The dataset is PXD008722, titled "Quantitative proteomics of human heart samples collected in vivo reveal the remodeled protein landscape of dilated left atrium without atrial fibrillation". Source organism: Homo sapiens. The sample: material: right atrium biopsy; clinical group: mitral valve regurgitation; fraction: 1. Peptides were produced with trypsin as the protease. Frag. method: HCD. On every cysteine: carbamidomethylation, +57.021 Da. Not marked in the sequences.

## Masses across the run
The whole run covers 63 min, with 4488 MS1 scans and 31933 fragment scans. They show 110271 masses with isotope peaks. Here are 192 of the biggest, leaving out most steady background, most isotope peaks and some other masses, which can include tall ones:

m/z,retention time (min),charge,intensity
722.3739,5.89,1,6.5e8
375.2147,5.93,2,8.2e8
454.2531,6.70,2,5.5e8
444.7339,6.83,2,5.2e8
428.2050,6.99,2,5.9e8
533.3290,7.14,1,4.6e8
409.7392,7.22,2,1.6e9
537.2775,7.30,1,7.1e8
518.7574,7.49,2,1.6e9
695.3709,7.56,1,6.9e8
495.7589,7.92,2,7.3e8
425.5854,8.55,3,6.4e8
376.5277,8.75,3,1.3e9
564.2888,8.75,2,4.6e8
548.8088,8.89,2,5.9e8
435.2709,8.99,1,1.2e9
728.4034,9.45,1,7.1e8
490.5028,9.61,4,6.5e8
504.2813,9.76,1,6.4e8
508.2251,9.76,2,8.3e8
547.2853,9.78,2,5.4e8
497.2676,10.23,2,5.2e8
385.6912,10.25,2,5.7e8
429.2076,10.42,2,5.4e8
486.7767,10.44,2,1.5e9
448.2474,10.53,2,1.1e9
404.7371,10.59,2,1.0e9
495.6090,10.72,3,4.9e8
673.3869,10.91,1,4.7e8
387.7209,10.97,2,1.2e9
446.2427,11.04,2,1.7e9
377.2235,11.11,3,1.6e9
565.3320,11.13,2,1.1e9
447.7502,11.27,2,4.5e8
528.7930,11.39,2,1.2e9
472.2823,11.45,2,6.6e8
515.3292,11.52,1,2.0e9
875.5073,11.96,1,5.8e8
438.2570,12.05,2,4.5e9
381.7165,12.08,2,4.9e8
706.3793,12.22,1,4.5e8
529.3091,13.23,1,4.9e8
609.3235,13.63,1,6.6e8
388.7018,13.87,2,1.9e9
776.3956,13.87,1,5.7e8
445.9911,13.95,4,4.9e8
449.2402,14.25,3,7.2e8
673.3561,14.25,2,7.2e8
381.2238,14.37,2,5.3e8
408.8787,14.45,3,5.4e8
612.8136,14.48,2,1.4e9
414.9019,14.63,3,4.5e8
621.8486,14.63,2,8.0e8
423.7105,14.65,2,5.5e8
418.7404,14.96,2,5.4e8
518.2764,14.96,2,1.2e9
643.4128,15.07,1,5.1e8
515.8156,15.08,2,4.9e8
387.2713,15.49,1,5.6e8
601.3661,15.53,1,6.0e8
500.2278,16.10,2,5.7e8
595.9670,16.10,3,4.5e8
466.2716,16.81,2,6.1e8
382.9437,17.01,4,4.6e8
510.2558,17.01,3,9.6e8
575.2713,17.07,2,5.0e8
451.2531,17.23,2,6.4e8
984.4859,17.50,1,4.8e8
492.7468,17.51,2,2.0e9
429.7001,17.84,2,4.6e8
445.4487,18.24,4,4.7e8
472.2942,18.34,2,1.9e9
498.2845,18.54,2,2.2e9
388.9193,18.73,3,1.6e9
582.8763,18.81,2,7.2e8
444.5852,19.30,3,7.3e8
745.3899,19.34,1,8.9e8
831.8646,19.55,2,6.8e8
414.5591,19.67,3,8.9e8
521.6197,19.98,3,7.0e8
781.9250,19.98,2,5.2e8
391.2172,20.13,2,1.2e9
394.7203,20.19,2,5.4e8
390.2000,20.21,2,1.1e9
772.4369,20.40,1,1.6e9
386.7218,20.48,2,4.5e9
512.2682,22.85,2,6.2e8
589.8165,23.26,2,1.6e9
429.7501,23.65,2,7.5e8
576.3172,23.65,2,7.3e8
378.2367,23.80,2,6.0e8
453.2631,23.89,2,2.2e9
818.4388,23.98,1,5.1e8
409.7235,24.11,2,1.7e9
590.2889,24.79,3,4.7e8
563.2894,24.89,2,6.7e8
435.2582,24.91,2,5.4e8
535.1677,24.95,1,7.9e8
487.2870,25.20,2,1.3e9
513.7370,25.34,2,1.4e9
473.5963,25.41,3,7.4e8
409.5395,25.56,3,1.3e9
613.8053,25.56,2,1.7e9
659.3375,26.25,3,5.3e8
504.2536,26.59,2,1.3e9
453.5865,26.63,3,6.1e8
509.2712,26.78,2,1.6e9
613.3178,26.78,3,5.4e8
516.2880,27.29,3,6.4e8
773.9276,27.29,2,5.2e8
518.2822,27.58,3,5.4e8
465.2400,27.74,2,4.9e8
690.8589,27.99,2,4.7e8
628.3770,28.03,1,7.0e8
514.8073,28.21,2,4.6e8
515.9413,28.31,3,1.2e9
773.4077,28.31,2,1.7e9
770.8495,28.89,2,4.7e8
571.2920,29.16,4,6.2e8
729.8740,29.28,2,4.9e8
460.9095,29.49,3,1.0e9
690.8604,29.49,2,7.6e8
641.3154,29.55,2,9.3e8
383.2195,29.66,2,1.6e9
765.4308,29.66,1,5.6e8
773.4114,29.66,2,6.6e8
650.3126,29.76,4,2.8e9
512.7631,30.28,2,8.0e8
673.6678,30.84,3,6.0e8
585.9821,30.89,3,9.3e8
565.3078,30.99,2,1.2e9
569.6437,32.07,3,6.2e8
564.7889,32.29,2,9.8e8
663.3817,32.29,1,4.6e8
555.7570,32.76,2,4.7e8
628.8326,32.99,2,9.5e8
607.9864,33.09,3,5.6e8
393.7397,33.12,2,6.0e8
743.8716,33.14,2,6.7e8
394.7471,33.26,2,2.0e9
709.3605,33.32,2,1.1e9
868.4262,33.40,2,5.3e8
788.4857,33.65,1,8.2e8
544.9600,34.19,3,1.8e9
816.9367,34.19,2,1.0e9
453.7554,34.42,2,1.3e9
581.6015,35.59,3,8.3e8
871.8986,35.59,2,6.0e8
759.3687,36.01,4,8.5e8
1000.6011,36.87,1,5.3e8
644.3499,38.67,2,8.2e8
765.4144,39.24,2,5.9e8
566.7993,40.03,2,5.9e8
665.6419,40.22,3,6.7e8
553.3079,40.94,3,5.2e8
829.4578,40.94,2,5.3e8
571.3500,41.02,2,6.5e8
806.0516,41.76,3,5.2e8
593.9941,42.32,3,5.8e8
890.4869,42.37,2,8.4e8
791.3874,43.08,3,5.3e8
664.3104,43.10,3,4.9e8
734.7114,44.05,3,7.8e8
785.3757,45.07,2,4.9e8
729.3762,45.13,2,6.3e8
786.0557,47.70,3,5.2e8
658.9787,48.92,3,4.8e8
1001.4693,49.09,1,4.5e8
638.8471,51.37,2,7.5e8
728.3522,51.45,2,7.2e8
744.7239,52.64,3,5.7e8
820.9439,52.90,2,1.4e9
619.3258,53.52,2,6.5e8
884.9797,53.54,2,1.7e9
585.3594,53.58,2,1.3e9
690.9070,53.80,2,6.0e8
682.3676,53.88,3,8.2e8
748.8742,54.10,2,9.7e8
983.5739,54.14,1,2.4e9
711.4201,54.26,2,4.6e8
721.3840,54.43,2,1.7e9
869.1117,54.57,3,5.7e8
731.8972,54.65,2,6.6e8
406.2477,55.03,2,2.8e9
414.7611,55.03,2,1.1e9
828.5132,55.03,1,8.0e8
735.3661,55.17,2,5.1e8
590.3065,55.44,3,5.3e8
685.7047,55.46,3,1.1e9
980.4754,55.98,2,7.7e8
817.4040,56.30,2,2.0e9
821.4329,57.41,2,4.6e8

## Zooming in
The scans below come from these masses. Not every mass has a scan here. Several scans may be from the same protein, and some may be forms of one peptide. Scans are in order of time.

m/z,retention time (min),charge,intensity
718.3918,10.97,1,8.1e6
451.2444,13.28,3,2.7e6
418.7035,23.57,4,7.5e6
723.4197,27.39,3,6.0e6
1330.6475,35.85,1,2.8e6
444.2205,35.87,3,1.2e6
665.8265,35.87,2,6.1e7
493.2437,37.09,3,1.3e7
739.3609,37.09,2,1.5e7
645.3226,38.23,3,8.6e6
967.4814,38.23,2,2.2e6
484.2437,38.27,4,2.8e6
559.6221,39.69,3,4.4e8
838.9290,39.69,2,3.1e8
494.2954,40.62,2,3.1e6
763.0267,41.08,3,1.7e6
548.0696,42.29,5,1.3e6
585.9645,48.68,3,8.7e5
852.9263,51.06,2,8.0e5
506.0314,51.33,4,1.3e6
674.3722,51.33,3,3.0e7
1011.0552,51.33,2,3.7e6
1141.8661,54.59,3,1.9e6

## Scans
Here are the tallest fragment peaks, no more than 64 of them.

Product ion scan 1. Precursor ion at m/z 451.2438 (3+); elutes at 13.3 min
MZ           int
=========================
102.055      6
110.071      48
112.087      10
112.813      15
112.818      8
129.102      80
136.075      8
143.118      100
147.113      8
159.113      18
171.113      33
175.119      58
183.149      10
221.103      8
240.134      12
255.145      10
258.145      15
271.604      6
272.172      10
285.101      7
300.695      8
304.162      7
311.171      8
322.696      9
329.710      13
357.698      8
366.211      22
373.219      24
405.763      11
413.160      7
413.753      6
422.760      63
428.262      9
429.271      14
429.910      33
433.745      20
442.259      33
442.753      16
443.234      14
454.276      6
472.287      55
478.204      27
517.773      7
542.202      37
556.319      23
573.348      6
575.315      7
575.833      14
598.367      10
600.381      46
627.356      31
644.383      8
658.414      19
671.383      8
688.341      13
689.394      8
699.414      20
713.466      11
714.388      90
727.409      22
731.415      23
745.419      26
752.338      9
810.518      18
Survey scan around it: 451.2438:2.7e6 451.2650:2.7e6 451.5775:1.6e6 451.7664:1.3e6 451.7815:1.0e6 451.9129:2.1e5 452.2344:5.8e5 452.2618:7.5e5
Peak labels:
- 175.119: y1 +R
- 272.172: y2 +P
- 373.219: y3 +T
- 472.287: y4 +V
- 600.381: y5 +K
- 300.695: y5^2
- 713.466: y6 +L
- 810.518: y7 +P
- 405.763: y7^2
- 285.101: b2 +HM[+15.9949]
- 413.160: b3 +Q
- 542.202: b4 +E
- 271.604: b4^2
- 752.338: b6 +PL
- 255.145: y2-NH3
- 454.276: y4-H2O
- 221.103: b2-CH4SO
- 478.204: b4-CH4SO
- 688.341: b6-CH4SO
- 429.910: precursor-CH4SO^3
- 102.055: imm(E)
- 110.071: imm(H)
- 112.087: imm(R-NH3)
Leading candidate: HM[+15.9949]QEPLKVTPR
Reliability: very strong
Close rivals: none
Looks chimeric with: GLSAIRER (2+, m/z 451.26): b2 171.113, b3 258.145, y2 304.162, y4 573.348, b6 598.367, y5 644.383, b7 727.409, y6 731.415

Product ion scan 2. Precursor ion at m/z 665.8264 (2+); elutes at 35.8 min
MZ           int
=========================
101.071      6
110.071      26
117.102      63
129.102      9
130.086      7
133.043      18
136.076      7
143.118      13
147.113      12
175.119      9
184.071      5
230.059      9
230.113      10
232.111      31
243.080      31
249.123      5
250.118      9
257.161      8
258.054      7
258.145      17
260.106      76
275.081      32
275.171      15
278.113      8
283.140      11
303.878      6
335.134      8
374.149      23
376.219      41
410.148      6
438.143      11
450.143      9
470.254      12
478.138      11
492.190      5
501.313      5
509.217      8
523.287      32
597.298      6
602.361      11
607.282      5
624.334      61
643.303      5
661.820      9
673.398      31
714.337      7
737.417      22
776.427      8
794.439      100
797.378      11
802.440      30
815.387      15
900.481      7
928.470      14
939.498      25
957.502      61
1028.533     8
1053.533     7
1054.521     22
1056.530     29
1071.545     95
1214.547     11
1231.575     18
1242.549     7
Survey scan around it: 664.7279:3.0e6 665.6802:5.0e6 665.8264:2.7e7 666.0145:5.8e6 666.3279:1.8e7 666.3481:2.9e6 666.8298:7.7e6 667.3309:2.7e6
Peak labels:
- 147.113: y1 +K
- 275.171: y2 +Q
- 376.219: y3 +T
- 523.287: y4 +F
- 624.334: y5 +T
- 737.417: y6 +L
- 794.439: y7 +G
- 957.502: y8 +Y
- 1071.545: y9 +N
- 1231.575: y10 +C
- 260.106: b2 +VC
- 374.149: b3 +N
- 129.102: y1-H2O
- 130.086: y1-NH3
- 257.161: y2-H2O
- 258.145: y2-NH3
- 776.427: y7-H2O
- 939.498: y8-H2O
- 470.254: y8-H2O^2
- 1053.533: y9-H2O
- 1054.521: y9-NH3
- 1214.547: y10-NH3
- 607.282: y10-H2O^2
- 232.111: a2
- 230.113: internal-TQ
- 249.123: internal-TF
- 250.118: internal-NY-CO
- 275.081: internal-CN
- 278.113: internal-NY
- 335.134: internal-NYG
- 438.143: internal-CNY
- 101.071: imm(Q)
- 133.043: imm(C(cam))
- 136.076: imm(Y)
Leading candidate: VCNYGLTFTQK
Reliability: very strong
Close rivals: none

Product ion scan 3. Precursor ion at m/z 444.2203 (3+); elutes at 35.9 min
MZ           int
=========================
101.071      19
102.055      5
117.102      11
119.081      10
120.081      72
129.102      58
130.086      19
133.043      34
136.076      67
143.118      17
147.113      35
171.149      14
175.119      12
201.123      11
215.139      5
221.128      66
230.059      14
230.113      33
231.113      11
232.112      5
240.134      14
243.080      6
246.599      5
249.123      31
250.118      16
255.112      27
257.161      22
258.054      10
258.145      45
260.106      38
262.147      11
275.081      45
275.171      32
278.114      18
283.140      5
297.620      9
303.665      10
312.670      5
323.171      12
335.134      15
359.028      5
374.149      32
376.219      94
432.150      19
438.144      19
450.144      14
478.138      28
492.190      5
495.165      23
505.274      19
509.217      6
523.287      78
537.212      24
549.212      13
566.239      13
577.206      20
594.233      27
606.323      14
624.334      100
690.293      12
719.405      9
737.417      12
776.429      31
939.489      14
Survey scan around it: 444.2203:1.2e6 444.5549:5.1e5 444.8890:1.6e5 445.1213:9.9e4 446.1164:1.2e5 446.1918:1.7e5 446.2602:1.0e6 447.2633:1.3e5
Same neutral mass as scan 2, at another charge and at about the same time. The peaks in common include scan 2's b2, b3, y1, y2, y3, y4, y5 and y6.
Peak labels:
- 147.113: y1 +K
- 275.171: y2 +Q
- 376.219: y3 +T
- 523.287: y4 +F
- 262.147: y4^2
- 624.334: y5 +T
- 312.670: y5^2
- 737.417: y6 +L
- 260.106: b2 +VC
- 374.149: b3 +N
- 537.212: b4 +Y
- 594.233: b5 +G
- 129.102: y1-H2O
- 130.086: y1-NH3
- 257.161: y2-H2O
- 258.145: y2-NH3
- 505.274: y4-H2O
- 606.323: y5-H2O
- 303.665: y5-H2O^2
- 719.405: y6-H2O
- 776.429: y7-H2O
- 939.489: y8-H2O
- 577.206: b5-NH3
- 690.293: b6-NH3
- 232.112: a2
- 509.217: a4
- 566.239: a5
- 215.139: internal-LT
- 221.128: internal-TF-CO
- 230.113: internal-TQ
- 231.113: internal-TF-H2O
- 249.123: internal-TF
- 250.118: internal-NY-CO
- 275.081: internal-CN
- 278.114: internal-NY
- 335.134: internal-NYG
- 438.144: internal-CNY
- 495.165: internal-CNYG
- 101.071: imm(Q)
- 120.081: imm(F)
- 133.043: imm(C(cam))
- 136.076: imm(Y)
Leading candidate: VCNYGLTFTQK
Reliability: very strong
Close rivals: none

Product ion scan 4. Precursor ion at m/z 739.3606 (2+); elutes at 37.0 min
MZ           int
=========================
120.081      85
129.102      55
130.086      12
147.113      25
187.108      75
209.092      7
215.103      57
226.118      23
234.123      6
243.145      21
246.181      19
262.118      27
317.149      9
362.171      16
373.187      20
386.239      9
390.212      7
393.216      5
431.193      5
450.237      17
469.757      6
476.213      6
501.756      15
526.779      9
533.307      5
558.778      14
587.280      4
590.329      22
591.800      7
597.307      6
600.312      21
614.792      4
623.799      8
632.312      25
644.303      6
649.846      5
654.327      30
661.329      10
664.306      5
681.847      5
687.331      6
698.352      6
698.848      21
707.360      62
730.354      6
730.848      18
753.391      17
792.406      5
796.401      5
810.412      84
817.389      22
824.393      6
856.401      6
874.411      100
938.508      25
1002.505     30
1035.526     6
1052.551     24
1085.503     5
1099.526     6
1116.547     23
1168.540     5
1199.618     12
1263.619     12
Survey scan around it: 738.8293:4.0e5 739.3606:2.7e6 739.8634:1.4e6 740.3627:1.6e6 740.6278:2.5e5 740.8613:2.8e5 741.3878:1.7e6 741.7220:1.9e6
Peak labels:
- 147.113: y1 +K
- 246.181: y2 +V
- 393.216: y3 +M[+15.9949]
- 450.237: y4 +G
- 597.307: y5 +F
- 654.327: y6 +G
- 817.389: y7 +Y
- 874.411: y8 +G
- 1002.505: y9 +K
- 501.756: y9^2
- 1116.547: y10 +N
- 558.778: y10^2
- 1263.619: y11 +F
- 632.312: y11^2
- 681.847: y12^2 +V
- 215.103: b2 +DV
- 362.171: b3 +F
- 476.213: b4 +N
- 661.329: b6 +KG
- 824.393: b7 +Y
- 1085.503: b10 +GFG
- 129.102: y1-H2O
- 130.086: y1-NH3
- 386.239: y4-CH4SO
- 533.307: y5-CH4SO
- 590.329: y6-CH4SO
- 753.391: y7-CH4SO
- 810.412: y8-CH4SO
- 938.508: y9-CH4SO
- 469.757: y9-CH4SO^2
- 1052.551: y10-CH4SO
- 1099.526: y10-NH3
- 526.779: y10-CH4SO^2
- 1199.618: y11-CH4SO
- 600.312: y11-CH4SO^2
- 623.799: y11-NH3^2
- 649.846: y12-CH4SO^2
- 587.280: b5-NH3
- 644.303: b6-NH3
- 1168.540: b11-CH4SO
- 187.108: a2
- 796.401: a7
- 707.360: precursor-CH4SO^2
- 730.354: precursor-H2O^2
- 730.848: precursor-NH3^2
- 234.123: internal-FN-CO
- 243.145: internal-NK
- 262.118: internal-FN
- 390.212: internal-FNK
- 120.081: imm(F)
Leading candidate: DVFNKGYGFGM[+15.9949]VK
Reliability: very strong
Close rivals: none

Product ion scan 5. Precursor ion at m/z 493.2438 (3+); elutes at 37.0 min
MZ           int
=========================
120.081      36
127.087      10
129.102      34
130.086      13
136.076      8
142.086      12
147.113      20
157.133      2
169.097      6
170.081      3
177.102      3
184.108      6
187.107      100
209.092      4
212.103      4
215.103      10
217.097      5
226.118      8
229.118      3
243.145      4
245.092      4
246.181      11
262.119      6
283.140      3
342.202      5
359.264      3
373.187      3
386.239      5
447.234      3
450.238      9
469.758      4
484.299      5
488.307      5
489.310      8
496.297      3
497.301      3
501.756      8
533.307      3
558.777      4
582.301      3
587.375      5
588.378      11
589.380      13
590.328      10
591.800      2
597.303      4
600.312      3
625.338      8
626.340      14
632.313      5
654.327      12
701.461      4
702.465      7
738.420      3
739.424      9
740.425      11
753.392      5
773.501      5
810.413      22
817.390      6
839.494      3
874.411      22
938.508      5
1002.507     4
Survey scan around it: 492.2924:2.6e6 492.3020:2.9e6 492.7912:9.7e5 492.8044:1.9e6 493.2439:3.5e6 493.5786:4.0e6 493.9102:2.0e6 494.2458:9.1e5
Same neutral mass as scan 4, at another charge and at about the same time. Recurring here: scan 4's y5, y6, y7, y8, y9, y9^2, y10^2 and y11^2.
Peak labels:
- 147.113: y1 +K
- 246.181: y2 +V
- 450.238: y4 +GM[+15.9949]
- 597.303: y5 +F
- 654.327: y6 +G
- 817.390: y7 +Y
- 874.411: y8 +G
- 1002.507: y9 +K
- 501.756: y9^2
- 558.777: y10^2 +N
- 632.313: y11^2 +F
- 215.103: b2 +DV
- 129.102: y1-H2O
- 130.086: y1-NH3
- 386.239: y4-CH4SO
- 533.307: y5-CH4SO
- 590.328: y6-CH4SO
- 753.392: y7-CH4SO
- 810.413: y8-CH4SO
- 938.508: y9-CH4SO
- 469.758: y9-CH4SO^2
- 600.312: y11-CH4SO^2
- 187.107: a2
- 243.145: internal-NK
- 262.119: internal-FN
- 447.234: internal-FNKG
- 120.081: imm(F)
- 136.076: imm(Y)
Leading candidate: DVFNKGYGFGM[+15.9949]VK
Reliability: very strong
Close rivals: none

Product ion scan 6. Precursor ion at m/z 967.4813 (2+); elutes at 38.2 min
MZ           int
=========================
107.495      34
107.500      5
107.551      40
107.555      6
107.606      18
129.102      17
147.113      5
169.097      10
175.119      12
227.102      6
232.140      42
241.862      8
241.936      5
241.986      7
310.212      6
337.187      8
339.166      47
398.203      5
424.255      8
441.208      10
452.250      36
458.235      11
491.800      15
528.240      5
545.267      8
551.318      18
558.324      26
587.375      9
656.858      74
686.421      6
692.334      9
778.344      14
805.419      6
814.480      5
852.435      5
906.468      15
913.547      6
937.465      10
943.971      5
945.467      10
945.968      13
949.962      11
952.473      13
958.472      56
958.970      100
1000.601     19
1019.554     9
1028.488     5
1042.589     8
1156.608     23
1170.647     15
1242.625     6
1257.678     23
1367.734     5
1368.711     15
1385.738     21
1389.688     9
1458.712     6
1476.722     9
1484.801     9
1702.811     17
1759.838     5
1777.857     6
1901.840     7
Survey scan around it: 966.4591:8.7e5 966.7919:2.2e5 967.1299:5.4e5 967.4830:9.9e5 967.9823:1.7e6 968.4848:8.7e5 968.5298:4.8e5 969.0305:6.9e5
Peak labels:
- 175.119: y1 +R
- 232.140: y2 +G
- 458.235: y4 +PE
- 545.267: y5 +S
- 692.334: y6 +F
- 805.419: y7 +I
- 906.468: y8 +T
- 1019.554: y9 +I
- 1156.608: y10 +H
- 656.858: y11^2 +R
- 778.344: b8
- 1028.488: b10 +HI
- 1242.625: b12 +TI
- 1389.688: b13 +F
- 1476.722: b14 +S
- 1702.811: b16 +PE
- 1759.838: b17 +G
- 441.208: y4-NH3
- 528.240: y5-NH3
- 1458.712: b14-H2O
- 958.472: precursor-H2O^2
- 958.970: precursor-NH3^2
- 227.102: internal-PE
Leading candidate: GSSAGFDRHITIFSPEGR
Reliability: very strong
Close rivals: none

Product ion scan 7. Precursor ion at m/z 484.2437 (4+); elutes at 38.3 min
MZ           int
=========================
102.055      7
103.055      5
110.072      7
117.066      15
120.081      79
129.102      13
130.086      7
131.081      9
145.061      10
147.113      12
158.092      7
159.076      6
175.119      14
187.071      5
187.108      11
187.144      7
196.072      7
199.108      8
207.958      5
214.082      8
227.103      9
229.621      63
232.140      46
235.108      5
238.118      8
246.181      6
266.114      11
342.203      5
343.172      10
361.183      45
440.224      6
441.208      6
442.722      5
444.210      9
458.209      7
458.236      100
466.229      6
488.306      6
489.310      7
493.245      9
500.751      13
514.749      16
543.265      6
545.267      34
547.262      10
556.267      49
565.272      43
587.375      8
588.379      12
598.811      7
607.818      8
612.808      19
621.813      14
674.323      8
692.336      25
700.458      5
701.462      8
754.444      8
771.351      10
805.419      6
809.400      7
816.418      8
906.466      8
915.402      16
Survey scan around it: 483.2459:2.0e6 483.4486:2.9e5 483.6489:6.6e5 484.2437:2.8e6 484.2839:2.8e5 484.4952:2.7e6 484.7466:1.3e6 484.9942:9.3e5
The same neutral mass as scan 6, at another charge and at about the same time. Recurring here: scan 6's y1, y2, y4, y5, y6, y7 and y8.
Peak labels:
- 175.119: y1 +R
- 232.140: y2 +G
- 361.183: y3 +E
- 458.236: y4 +P
- 229.621: y4^2
- 545.267: y5 +S
- 692.336: y6 +F
- 805.419: y7 +I
- 906.466: y8 +T
- 816.418: y14^2
- 145.061: b2 +GS
- 915.402: b9
- 458.209: b9^2
- 514.749: b10^2 +I
- 565.272: b11^2 +T
- 621.813: b12^2 +I
- 158.092: y1-NH3
- 343.172: y3-H2O
- 440.224: y4-H2O
- 441.208: y4-NH3
- 674.323: y6-H2O
- 214.082: b3-H2O
- 556.267: b11-H2O^2
- 612.808: b12-H2O^2
- 117.066: a2
- 131.081: internal-SA-CO
- 159.076: internal-SA
- 187.071: internal-EG
- 199.108: internal-PE-CO
- 227.103: internal-PE
- 235.108: internal-FS
- 102.055: imm(E)
- 110.072: imm(H)
- 120.081: imm(F)
Leading candidate: GSSAGFDRHITIFSPEGR
Reliability: very strong
Close rivals: none

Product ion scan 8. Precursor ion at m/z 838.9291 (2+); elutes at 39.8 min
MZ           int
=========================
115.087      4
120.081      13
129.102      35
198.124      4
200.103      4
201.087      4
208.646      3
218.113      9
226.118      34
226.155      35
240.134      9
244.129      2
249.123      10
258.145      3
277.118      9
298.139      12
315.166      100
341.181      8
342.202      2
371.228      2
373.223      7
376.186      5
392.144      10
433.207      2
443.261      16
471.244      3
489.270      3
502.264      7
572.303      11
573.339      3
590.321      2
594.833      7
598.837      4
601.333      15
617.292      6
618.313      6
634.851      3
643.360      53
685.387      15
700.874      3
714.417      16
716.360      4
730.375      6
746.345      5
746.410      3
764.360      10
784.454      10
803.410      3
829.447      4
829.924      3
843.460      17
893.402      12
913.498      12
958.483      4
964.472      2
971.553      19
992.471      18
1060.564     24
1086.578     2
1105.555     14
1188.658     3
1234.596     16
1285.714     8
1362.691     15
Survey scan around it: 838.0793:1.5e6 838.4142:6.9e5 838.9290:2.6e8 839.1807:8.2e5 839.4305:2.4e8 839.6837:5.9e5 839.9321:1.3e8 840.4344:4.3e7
Peak labels:
- 218.113: y2 +QA
- 315.166: y3 +P
- 443.261: y4 +K
- 572.303: y5 +E
- 685.387: y6 +I
- 784.454: y7 +V
- 913.498: y8 +E
- 1060.564: y9 +F
- 1188.658: y10 +K
- 594.833: y10^2
- 1285.714: y11 +P
- 643.360: y11^2
- 700.874: y12^2 +D
- 277.118: b2 +FE
- 392.144: b3 +D
- 617.292: b5 +PK
- 764.360: b6 +F
- 893.402: b7 +E
- 992.471: b8 +V
- 1105.555: b9 +I
- 1234.596: b10 +E
- 1362.691: b11 +K
- 730.375: b12^2 +P
- 200.103: y2-H2O
- 201.087: y2-NH3
- 298.139: y3-NH3
- 634.851: y11-NH3^2
- 746.345: b6-H2O
- 249.123: a2
- 964.472: a8
- 829.924: precursor-H2O^2
- 198.124: internal-PQ-CO
- 226.118: internal-PQ
- 226.155: internal-PK
- 240.134: internal-EK-H2O
- 258.145: internal-EK
- 341.181: internal-DPK
- 342.202: internal-EVI
- 371.228: internal-IEK
- 373.223: internal-PKF
- 376.186: internal-FEV
- 471.244: internal-EVIE
- 489.270: internal-FEVI
- 502.264: internal-PKFE
- 601.333: internal-PKFEV
- 714.417: internal-PKFEVI
- 120.081: imm(F)
Leading candidate: FEDPKFEVIEKPQA
Reliability: very strong
Close rivals: none

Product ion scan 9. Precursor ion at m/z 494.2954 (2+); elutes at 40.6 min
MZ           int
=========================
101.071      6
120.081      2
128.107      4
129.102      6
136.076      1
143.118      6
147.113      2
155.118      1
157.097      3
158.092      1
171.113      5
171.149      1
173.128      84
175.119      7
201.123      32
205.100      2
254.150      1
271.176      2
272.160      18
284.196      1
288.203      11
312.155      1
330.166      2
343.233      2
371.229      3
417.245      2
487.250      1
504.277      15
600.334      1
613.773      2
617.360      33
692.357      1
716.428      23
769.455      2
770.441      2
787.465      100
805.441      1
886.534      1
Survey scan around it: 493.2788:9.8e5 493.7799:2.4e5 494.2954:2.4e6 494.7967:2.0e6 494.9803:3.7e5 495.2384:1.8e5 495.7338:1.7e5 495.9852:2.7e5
Peak labels:
- 175.119: y1 +R
- 288.203: y2 +L
- 417.245: y3 +E
- 504.277: y4 +S
- 617.360: y5 +L
- 716.428: y6 +V
- 787.465: y7 +A
- 886.534: y8 +V
- 201.123: b2 +TV
- 272.160: b3 +A
- 371.229: b4 +V
- 158.092: y1-NH3
- 271.176: y2-NH3
- 487.250: y4-NH3
- 600.334: y5-NH3
- 769.455: y7-H2O
- 770.441: y7-NH3
- 254.150: b3-H2O
- 173.128: a2
- 343.233: a4
- 143.118: internal-VA-CO
- 171.113: internal-VA
- 284.196: internal-AVL
- 312.155: internal-LSE-H2O
- 330.166: internal-LSE
Leading candidate: TVAVLSELR
Reliability: very strong
Close rivals: none

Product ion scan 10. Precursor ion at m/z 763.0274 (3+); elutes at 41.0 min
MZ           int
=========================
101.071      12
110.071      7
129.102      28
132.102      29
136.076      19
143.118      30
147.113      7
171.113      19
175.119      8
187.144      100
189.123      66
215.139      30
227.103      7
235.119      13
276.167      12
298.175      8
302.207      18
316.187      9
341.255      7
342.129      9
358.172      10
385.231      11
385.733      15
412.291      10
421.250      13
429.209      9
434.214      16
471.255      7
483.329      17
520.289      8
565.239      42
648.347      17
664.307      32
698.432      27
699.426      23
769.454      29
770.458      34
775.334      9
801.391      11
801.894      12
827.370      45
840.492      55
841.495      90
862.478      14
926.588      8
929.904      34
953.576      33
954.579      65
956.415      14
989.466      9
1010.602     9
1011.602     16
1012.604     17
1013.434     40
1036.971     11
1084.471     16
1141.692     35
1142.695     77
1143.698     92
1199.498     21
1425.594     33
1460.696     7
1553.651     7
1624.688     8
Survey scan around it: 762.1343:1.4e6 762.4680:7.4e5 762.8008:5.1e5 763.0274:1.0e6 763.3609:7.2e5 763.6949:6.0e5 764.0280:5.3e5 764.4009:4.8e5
Peak labels:
- 175.119: y1 +R
- 276.167: y2 +T
- 565.239: y4 +CE
- 664.307: y5 +V
- 827.370: y6 +Y
- 956.415: y7 +E
- 1013.434: y8 +G
- 1084.471: y9 +A
- 1199.498: y10 +D
- 1425.594: y12 +PE
- 1553.651: y13 +Q
- 1624.688: y14 +A
- 929.904: y16^2 +PH
- 1036.971: y18^2 +TL
- 215.139: b2 +TL
- 316.187: b3 +T
- 862.478: b8
- 1460.696: b14
- 298.175: b3-H2O
- 187.144: a2
- 342.129: internal-PED
- 434.214: internal-PHAQ
- 101.071: imm(Q)
- 110.071: imm(H)
- 136.076: imm(Y)
Leading candidate: TLTLPHAQPEDAGEYVCETR
Reliability: very strong
Close rivals: none

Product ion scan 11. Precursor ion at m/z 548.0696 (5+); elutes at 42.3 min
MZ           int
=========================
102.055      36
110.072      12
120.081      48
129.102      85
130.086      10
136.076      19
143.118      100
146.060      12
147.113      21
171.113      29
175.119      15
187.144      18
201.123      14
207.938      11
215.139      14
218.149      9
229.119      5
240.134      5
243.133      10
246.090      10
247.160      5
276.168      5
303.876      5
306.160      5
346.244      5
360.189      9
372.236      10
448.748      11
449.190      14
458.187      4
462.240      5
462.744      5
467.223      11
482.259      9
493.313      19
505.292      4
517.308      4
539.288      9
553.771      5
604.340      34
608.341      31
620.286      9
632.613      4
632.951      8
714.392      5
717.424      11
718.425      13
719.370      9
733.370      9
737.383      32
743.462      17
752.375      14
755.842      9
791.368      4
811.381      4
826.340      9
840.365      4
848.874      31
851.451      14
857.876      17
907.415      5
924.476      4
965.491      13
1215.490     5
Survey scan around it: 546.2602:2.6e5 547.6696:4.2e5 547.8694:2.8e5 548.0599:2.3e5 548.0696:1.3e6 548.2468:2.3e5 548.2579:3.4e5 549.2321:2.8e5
Peak labels:
- 147.113: y1 +K
- 218.149: y2 +A
- 346.244: y3 +K
- 493.313: y4 +F
- 247.160: y4^2
- 608.341: y5 +D
- 201.123: b2 +TV
- 620.286: b12^2
- 129.102: y1-H2O
- 130.086: y1-NH3
- 102.055: imm(E)
- 110.072: imm(H)
- 120.081: imm(F)
Leading candidate: TVLSANADHMAQIEGLM[+15.9949]DDVDFKAK as its M+1 isotope
Reliability: moderate
Close rivals: TVLSANADHM[+15.9949]AQIEGLMDDVDFKAK as its M+1 isotope (very weak)
The peaks do not settle the modification site.

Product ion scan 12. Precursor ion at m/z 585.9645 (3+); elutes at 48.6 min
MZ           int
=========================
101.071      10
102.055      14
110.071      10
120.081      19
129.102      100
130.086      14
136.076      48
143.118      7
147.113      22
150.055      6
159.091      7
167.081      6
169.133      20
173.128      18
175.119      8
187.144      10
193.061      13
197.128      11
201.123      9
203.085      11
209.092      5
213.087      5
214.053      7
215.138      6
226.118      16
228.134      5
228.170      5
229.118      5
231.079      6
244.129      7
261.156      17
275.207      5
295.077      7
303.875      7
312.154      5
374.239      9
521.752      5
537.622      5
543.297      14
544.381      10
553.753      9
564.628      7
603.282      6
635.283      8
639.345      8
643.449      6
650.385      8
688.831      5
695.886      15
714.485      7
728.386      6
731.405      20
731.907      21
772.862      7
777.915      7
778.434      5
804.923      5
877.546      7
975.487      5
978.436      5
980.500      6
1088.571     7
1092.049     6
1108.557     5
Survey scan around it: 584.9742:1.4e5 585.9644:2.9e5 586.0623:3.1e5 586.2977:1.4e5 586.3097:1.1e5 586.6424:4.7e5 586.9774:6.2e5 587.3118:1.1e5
Peak labels:
- 147.113: y1 +K
- 261.156: y2 +N
- 374.239: y3 +L
- 650.385: y5 +YL
- 639.345: y10^2
- 695.886: y11^2 +L
- 731.405: y12^2 +A
- 804.923: y13^2 +M[+15.9949]
- 295.077: b2 +M[+15.9949]M[+15.9949]
- 978.436: b8
- 553.753: b9^2 +Q
- 635.283: b10^2 +Y
- 129.102: y1-H2O
- 130.086: y1-NH3
- 244.129: y2-NH3
- 231.079: b2-CH4SO
- 564.628: precursor-CH4SO^3
- 101.071: imm(Q)
- 102.055: imm(E)
- 136.076: imm(Y)
- 731.907: y12^2 iso1
Leading candidate: M[+15.9949]M[+15.9949]ALDREVQYLLNK
Reliability: very strong
Close rivals: none

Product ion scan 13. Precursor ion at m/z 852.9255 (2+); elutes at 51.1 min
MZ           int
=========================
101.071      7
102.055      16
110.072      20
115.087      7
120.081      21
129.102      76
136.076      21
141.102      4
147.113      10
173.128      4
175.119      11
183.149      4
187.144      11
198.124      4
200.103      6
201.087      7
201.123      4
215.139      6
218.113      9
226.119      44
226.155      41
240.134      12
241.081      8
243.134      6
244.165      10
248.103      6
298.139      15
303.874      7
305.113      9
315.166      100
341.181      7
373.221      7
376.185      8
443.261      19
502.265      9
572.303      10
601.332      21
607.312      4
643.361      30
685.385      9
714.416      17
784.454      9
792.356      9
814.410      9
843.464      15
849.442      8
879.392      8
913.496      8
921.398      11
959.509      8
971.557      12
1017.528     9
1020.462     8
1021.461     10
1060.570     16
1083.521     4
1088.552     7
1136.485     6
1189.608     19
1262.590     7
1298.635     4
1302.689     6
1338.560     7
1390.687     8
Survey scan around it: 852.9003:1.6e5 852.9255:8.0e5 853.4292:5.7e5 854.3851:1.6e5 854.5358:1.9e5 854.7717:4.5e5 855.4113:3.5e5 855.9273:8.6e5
Compared with scan 8, the neutral mass is about 27.99 Da heavier. Shared peaks include that scan's y3, y4, y5, y6, y7, y8, y9 and y11^2. Moved by the same mass: scan 8's b2 to 305.113, b6 to 792.356, b7 to 921.398, b8 to 1020.462, b10 to 1262.590.
Peak labels:
- 218.113: y2 +QA
- 315.166: y3 +P
- 443.261: y4 +K
- 572.303: y5 +E
- 685.385: y6 +I
- 784.454: y7 +V
- 913.496: y8 +E
- 1060.570: y9 +F
- 643.361: y11^2 +PK
- 305.113: b2 +[+27.9949]-FE
- 792.356: b6
- 921.398: b7 +E
- 1020.462: b8 +V
- 1262.590: b10 +IE
- 1390.687: b11 +K
- 200.103: y2-H2O
- 201.087: y2-NH3
- 298.139: y3-NH3
- 341.181: internal-DPK
- 373.221: internal-PKF
- 376.185: internal-FEV
- 502.265: internal-PKFE
- 601.332: internal-PKFEV
- 714.416: internal-PKFEVI
- 101.071: imm(Q)
- 102.055: imm(E)
- 120.081: imm(F)
Leading candidate: [+27.9949]-FEDPKFEVIEKPQA
Reliability: strong
Close rivals: none

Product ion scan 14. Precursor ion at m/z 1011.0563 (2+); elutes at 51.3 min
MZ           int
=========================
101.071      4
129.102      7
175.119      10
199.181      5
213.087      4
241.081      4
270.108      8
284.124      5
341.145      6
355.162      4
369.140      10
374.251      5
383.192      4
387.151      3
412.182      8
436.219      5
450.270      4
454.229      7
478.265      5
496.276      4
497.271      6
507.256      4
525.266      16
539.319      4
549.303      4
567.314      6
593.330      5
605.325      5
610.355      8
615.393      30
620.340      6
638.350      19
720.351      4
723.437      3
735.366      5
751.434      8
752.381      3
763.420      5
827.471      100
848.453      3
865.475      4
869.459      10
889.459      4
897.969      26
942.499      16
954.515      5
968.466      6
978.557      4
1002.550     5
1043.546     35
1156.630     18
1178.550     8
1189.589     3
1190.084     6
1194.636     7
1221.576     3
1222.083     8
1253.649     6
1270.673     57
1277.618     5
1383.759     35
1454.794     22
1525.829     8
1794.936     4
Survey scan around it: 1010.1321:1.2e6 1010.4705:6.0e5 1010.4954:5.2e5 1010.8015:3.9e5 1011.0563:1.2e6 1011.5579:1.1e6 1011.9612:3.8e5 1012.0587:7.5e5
Peak labels:
- 175.119: y1 +R
- 374.251: y3 +AK
- 615.393: y6 +GAL
- 827.471: y8 +PD
- 942.499: y9 +D
- 1043.546: y10 +T
- 1156.630: y11 +L
- 1270.673: y12 +N
- 1383.759: y13 +I
- 1454.794: y14 +A
- 1525.829: y15 +A
- 763.420: y15^2
- 869.459: y17^2 +PD
- 1794.936: y18 +G
- 897.969: y18^2
- 954.515: y19^2 +L
- 496.276: b5
- 567.314: b6 +A
- 638.350: b7 +A
- 751.434: b8 +I
- 865.475: b9 +N
- 978.557: b10 +L
- 1194.636: b12 +TD
- 1253.649: y12-NH3
- 889.459: y18-NH3^2
- 478.265: b5-H2O
- 549.303: b6-H2O
- 620.340: b7-H2O
- 848.453: b9-NH3
- 199.181: a2
- 539.319: a6
- 610.355: a7
- 723.437: a8
- 213.087: internal-PD
- 270.108: internal-GPD
- 284.124: internal-PDA
- 341.145: internal-GPDA
- 355.162: internal-PDAA
- 383.192: internal-LGPD
- 454.229: internal-PDGAL
- 525.266: internal-PDGALA
Leading candidate: LLGPDAAINLTDPDGALAKR
Reliability: very strong
Close rivals: none

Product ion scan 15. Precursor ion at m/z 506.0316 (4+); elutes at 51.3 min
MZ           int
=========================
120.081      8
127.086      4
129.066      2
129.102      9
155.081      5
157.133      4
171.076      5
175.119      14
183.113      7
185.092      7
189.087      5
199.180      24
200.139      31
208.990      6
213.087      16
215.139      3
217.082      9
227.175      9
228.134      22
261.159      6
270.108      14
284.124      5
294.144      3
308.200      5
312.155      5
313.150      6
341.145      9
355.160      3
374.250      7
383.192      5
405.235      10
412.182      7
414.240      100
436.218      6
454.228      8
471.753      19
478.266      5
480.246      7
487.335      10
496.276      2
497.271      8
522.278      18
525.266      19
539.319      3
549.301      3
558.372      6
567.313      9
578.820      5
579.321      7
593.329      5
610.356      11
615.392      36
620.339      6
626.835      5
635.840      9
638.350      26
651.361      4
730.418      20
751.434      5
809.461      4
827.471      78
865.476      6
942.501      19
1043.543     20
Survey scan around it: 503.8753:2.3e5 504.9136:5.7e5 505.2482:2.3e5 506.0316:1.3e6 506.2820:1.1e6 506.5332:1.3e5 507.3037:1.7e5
The same neutral mass as scan 14, in a different charge state and at about the same time. The peaks in common include that scan's b8, b9, y1, y3, y6, y8, y9 and y10.
Peak labels:
- 175.119: y1 +R
- 374.250: y3 +AK
- 487.335: y4 +L
- 558.372: y5 +A
- 615.392: y6 +G
- 308.200: y6^2
- 730.418: y7 +D
- 827.471: y8 +P
- 414.240: y8^2
- 942.501: y9 +D
- 471.753: y9^2
- 1043.543: y10 +T
- 522.278: y10^2
- 578.820: y11^2 +L
- 635.840: y12^2 +N
- 227.175: b2 +LL
- 496.276: b5 +GPD
- 567.313: b6 +A
- 638.350: b7 +A
- 751.434: b8 +I
- 865.476: b9 +N
- 809.461: y8-H2O
- 405.235: y8-H2O^2
- 626.835: y12-H2O^2
- 478.266: b5-H2O
- 549.301: b6-H2O
- 620.339: b7-H2O
- 199.180: a2
- 539.319: a6
- 610.356: a7
- 127.086: internal-GP-CO
- 129.066: internal-GA
- 155.081: internal-GP
- 185.092: internal-PD-CO
- 189.087: internal-TD-CO
- 200.139: internal-AK
- 213.087: internal-PD
- 215.139: internal-LT
- 217.082: internal-TD
- 228.134: internal-IN
- 270.108: internal-GPD
- 284.124: internal-PDA
- 341.145: internal-GPDA
- 355.160: internal-PDAA
- 383.192: internal-LGPD
- 454.228: internal-PDGAL
- 525.266: internal-PDGALA
- 579.321: y11^2 iso1
Leading candidate: LLGPDAAINLTDPDGALAKR
Reliability: very strong
Close rivals: none

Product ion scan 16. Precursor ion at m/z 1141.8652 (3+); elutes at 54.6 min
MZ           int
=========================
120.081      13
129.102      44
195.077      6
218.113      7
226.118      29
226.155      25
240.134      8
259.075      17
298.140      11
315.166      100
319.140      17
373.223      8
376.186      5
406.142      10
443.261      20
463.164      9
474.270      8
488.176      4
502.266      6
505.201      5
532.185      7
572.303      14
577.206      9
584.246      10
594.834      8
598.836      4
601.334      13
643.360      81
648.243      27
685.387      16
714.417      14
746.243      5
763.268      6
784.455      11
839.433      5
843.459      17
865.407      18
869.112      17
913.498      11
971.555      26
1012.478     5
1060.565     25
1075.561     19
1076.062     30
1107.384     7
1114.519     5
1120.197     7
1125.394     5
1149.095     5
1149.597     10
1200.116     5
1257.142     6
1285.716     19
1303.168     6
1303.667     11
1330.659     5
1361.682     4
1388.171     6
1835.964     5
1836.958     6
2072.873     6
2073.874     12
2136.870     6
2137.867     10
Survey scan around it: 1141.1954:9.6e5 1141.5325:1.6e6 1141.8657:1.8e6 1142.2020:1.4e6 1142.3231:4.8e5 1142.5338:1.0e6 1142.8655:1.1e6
Against scan 8, the neutral mass is about 1746.73 Da heavier. Recurring here: that scan's y5, y6, y7, y8, y9, y10^2, y11 and y11^2.
Peak labels:
- 218.113: y2 +QA
- 315.166: y3 +P
- 443.261: y4 +K
- 572.303: y5 +E
- 685.387: y6 +I
- 784.455: y7 +V
- 913.498: y8 +E
- 1060.565: y9 +F
- 594.834: y10^2 +K
- 1285.716: y11 +P
- 643.360: y11^2
- 1075.561: y18^2
- 1149.095: y19^2 +F
- 1257.142: y21^2 +N[+0.9840]T
- 298.140: y3-NH3
- 259.075: b2-NH3
- 406.142: b3-NH3
- 463.164: b4-NH3
- 577.206: b5-NH3
- 648.243: b6-NH3
- 763.268: b7-NH3
- 226.118: internal-PQ
- 226.155: internal-PK
- 319.140: internal-FGN
- 373.223: internal-PKF
- 376.186: internal-FEV
- 474.270: internal-PTFK
- 502.266: internal-PKFE
- 601.334: internal-PKFEV
- 714.417: internal-PKFEVI
- 120.081: imm(F)
- 1076.062: y18^2 iso1
- 1149.597: y19^2 iso1
Leading candidate: QM[+15.9949]FGNADMN[+0.9840]TFPTFKFEDPKFEVIEKPQA
Reliability: strong
Close rivals: none

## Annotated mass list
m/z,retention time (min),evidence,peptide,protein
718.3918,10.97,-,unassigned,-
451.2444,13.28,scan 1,HM[+15.9949]QEPLKVTPR,MAP1A
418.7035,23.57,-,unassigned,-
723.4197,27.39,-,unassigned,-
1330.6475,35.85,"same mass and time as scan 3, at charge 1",VCNYGLTFTQK,VDAC3
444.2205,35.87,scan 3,VCNYGLTFTQK,VDAC3
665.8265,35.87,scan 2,VCNYGLTFTQK,VDAC3
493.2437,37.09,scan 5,DVFNKGYGFGM[+15.9949]VK,VDAC3
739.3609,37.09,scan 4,DVFNKGYGFGM[+15.9949]VK,VDAC3
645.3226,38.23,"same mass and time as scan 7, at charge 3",GSSAGFDRHITIFSPEGR,PSMA6
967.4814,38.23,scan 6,GSSAGFDRHITIFSPEGR,PSMA6
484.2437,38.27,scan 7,GSSAGFDRHITIFSPEGR,PSMA6
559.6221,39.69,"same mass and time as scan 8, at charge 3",FEDPKFEVIEKPQA,ATP5PF
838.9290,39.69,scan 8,FEDPKFEVIEKPQA,ATP5PF
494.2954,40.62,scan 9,TVAVLSELR,OBSL1
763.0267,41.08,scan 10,TLTLPHAQPEDAGEYVCETR,OBSL1
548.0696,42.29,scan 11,TVLSANADHMAQIEGLM[+15.9949]DDVDFKAK as its M+1 isotope (site uncertain),HYOU1
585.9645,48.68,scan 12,M[+15.9949]M[+15.9949]ALDREVQYLLNK,HYOU1
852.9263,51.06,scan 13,[+27.9949]-FEDPKFEVIEKPQA,ATP5PF
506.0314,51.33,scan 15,LLGPDAAINLTDPDGALAKR,DCTN2
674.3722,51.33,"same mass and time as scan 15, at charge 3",LLGPDAAINLTDPDGALAKR,DCTN2
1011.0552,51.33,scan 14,LLGPDAAINLTDPDGALAKR,DCTN2
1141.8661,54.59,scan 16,QM[+15.9949]FGNADMN[+0.9840]TFPTFKFEDPKFEVIEKPQA,ATP5PF

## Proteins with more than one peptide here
- Scans 2, 3, 4 and 5: 2 peptides of Non-selective voltage-gated ion channel VDAC3 (VDAC3, Q9Y277). These scans cover residues 16-28 and 64-74 of its 283 residues.
- Scans 8, 13 and 16: 2 peptides of ATP synthase peripheral stalk subunit F6, mitochondrial (ATP5PF, P18859). These scans cover residues 80-108 of its 108 residues.
- Scans 9 and 10: 2 peptides of Obscurin-like protein 1 (OBSL1, O75147). These scans cover residues 1137-1156 and 1718-1726 of its 1896 residues.
- Scans 11 and 12: 2 peptides of Hypoxia up-regulated protein 1 (HYOU1, Q9Y4L1). These scans cover residues 318-342 and 895-908 of its 999 residues.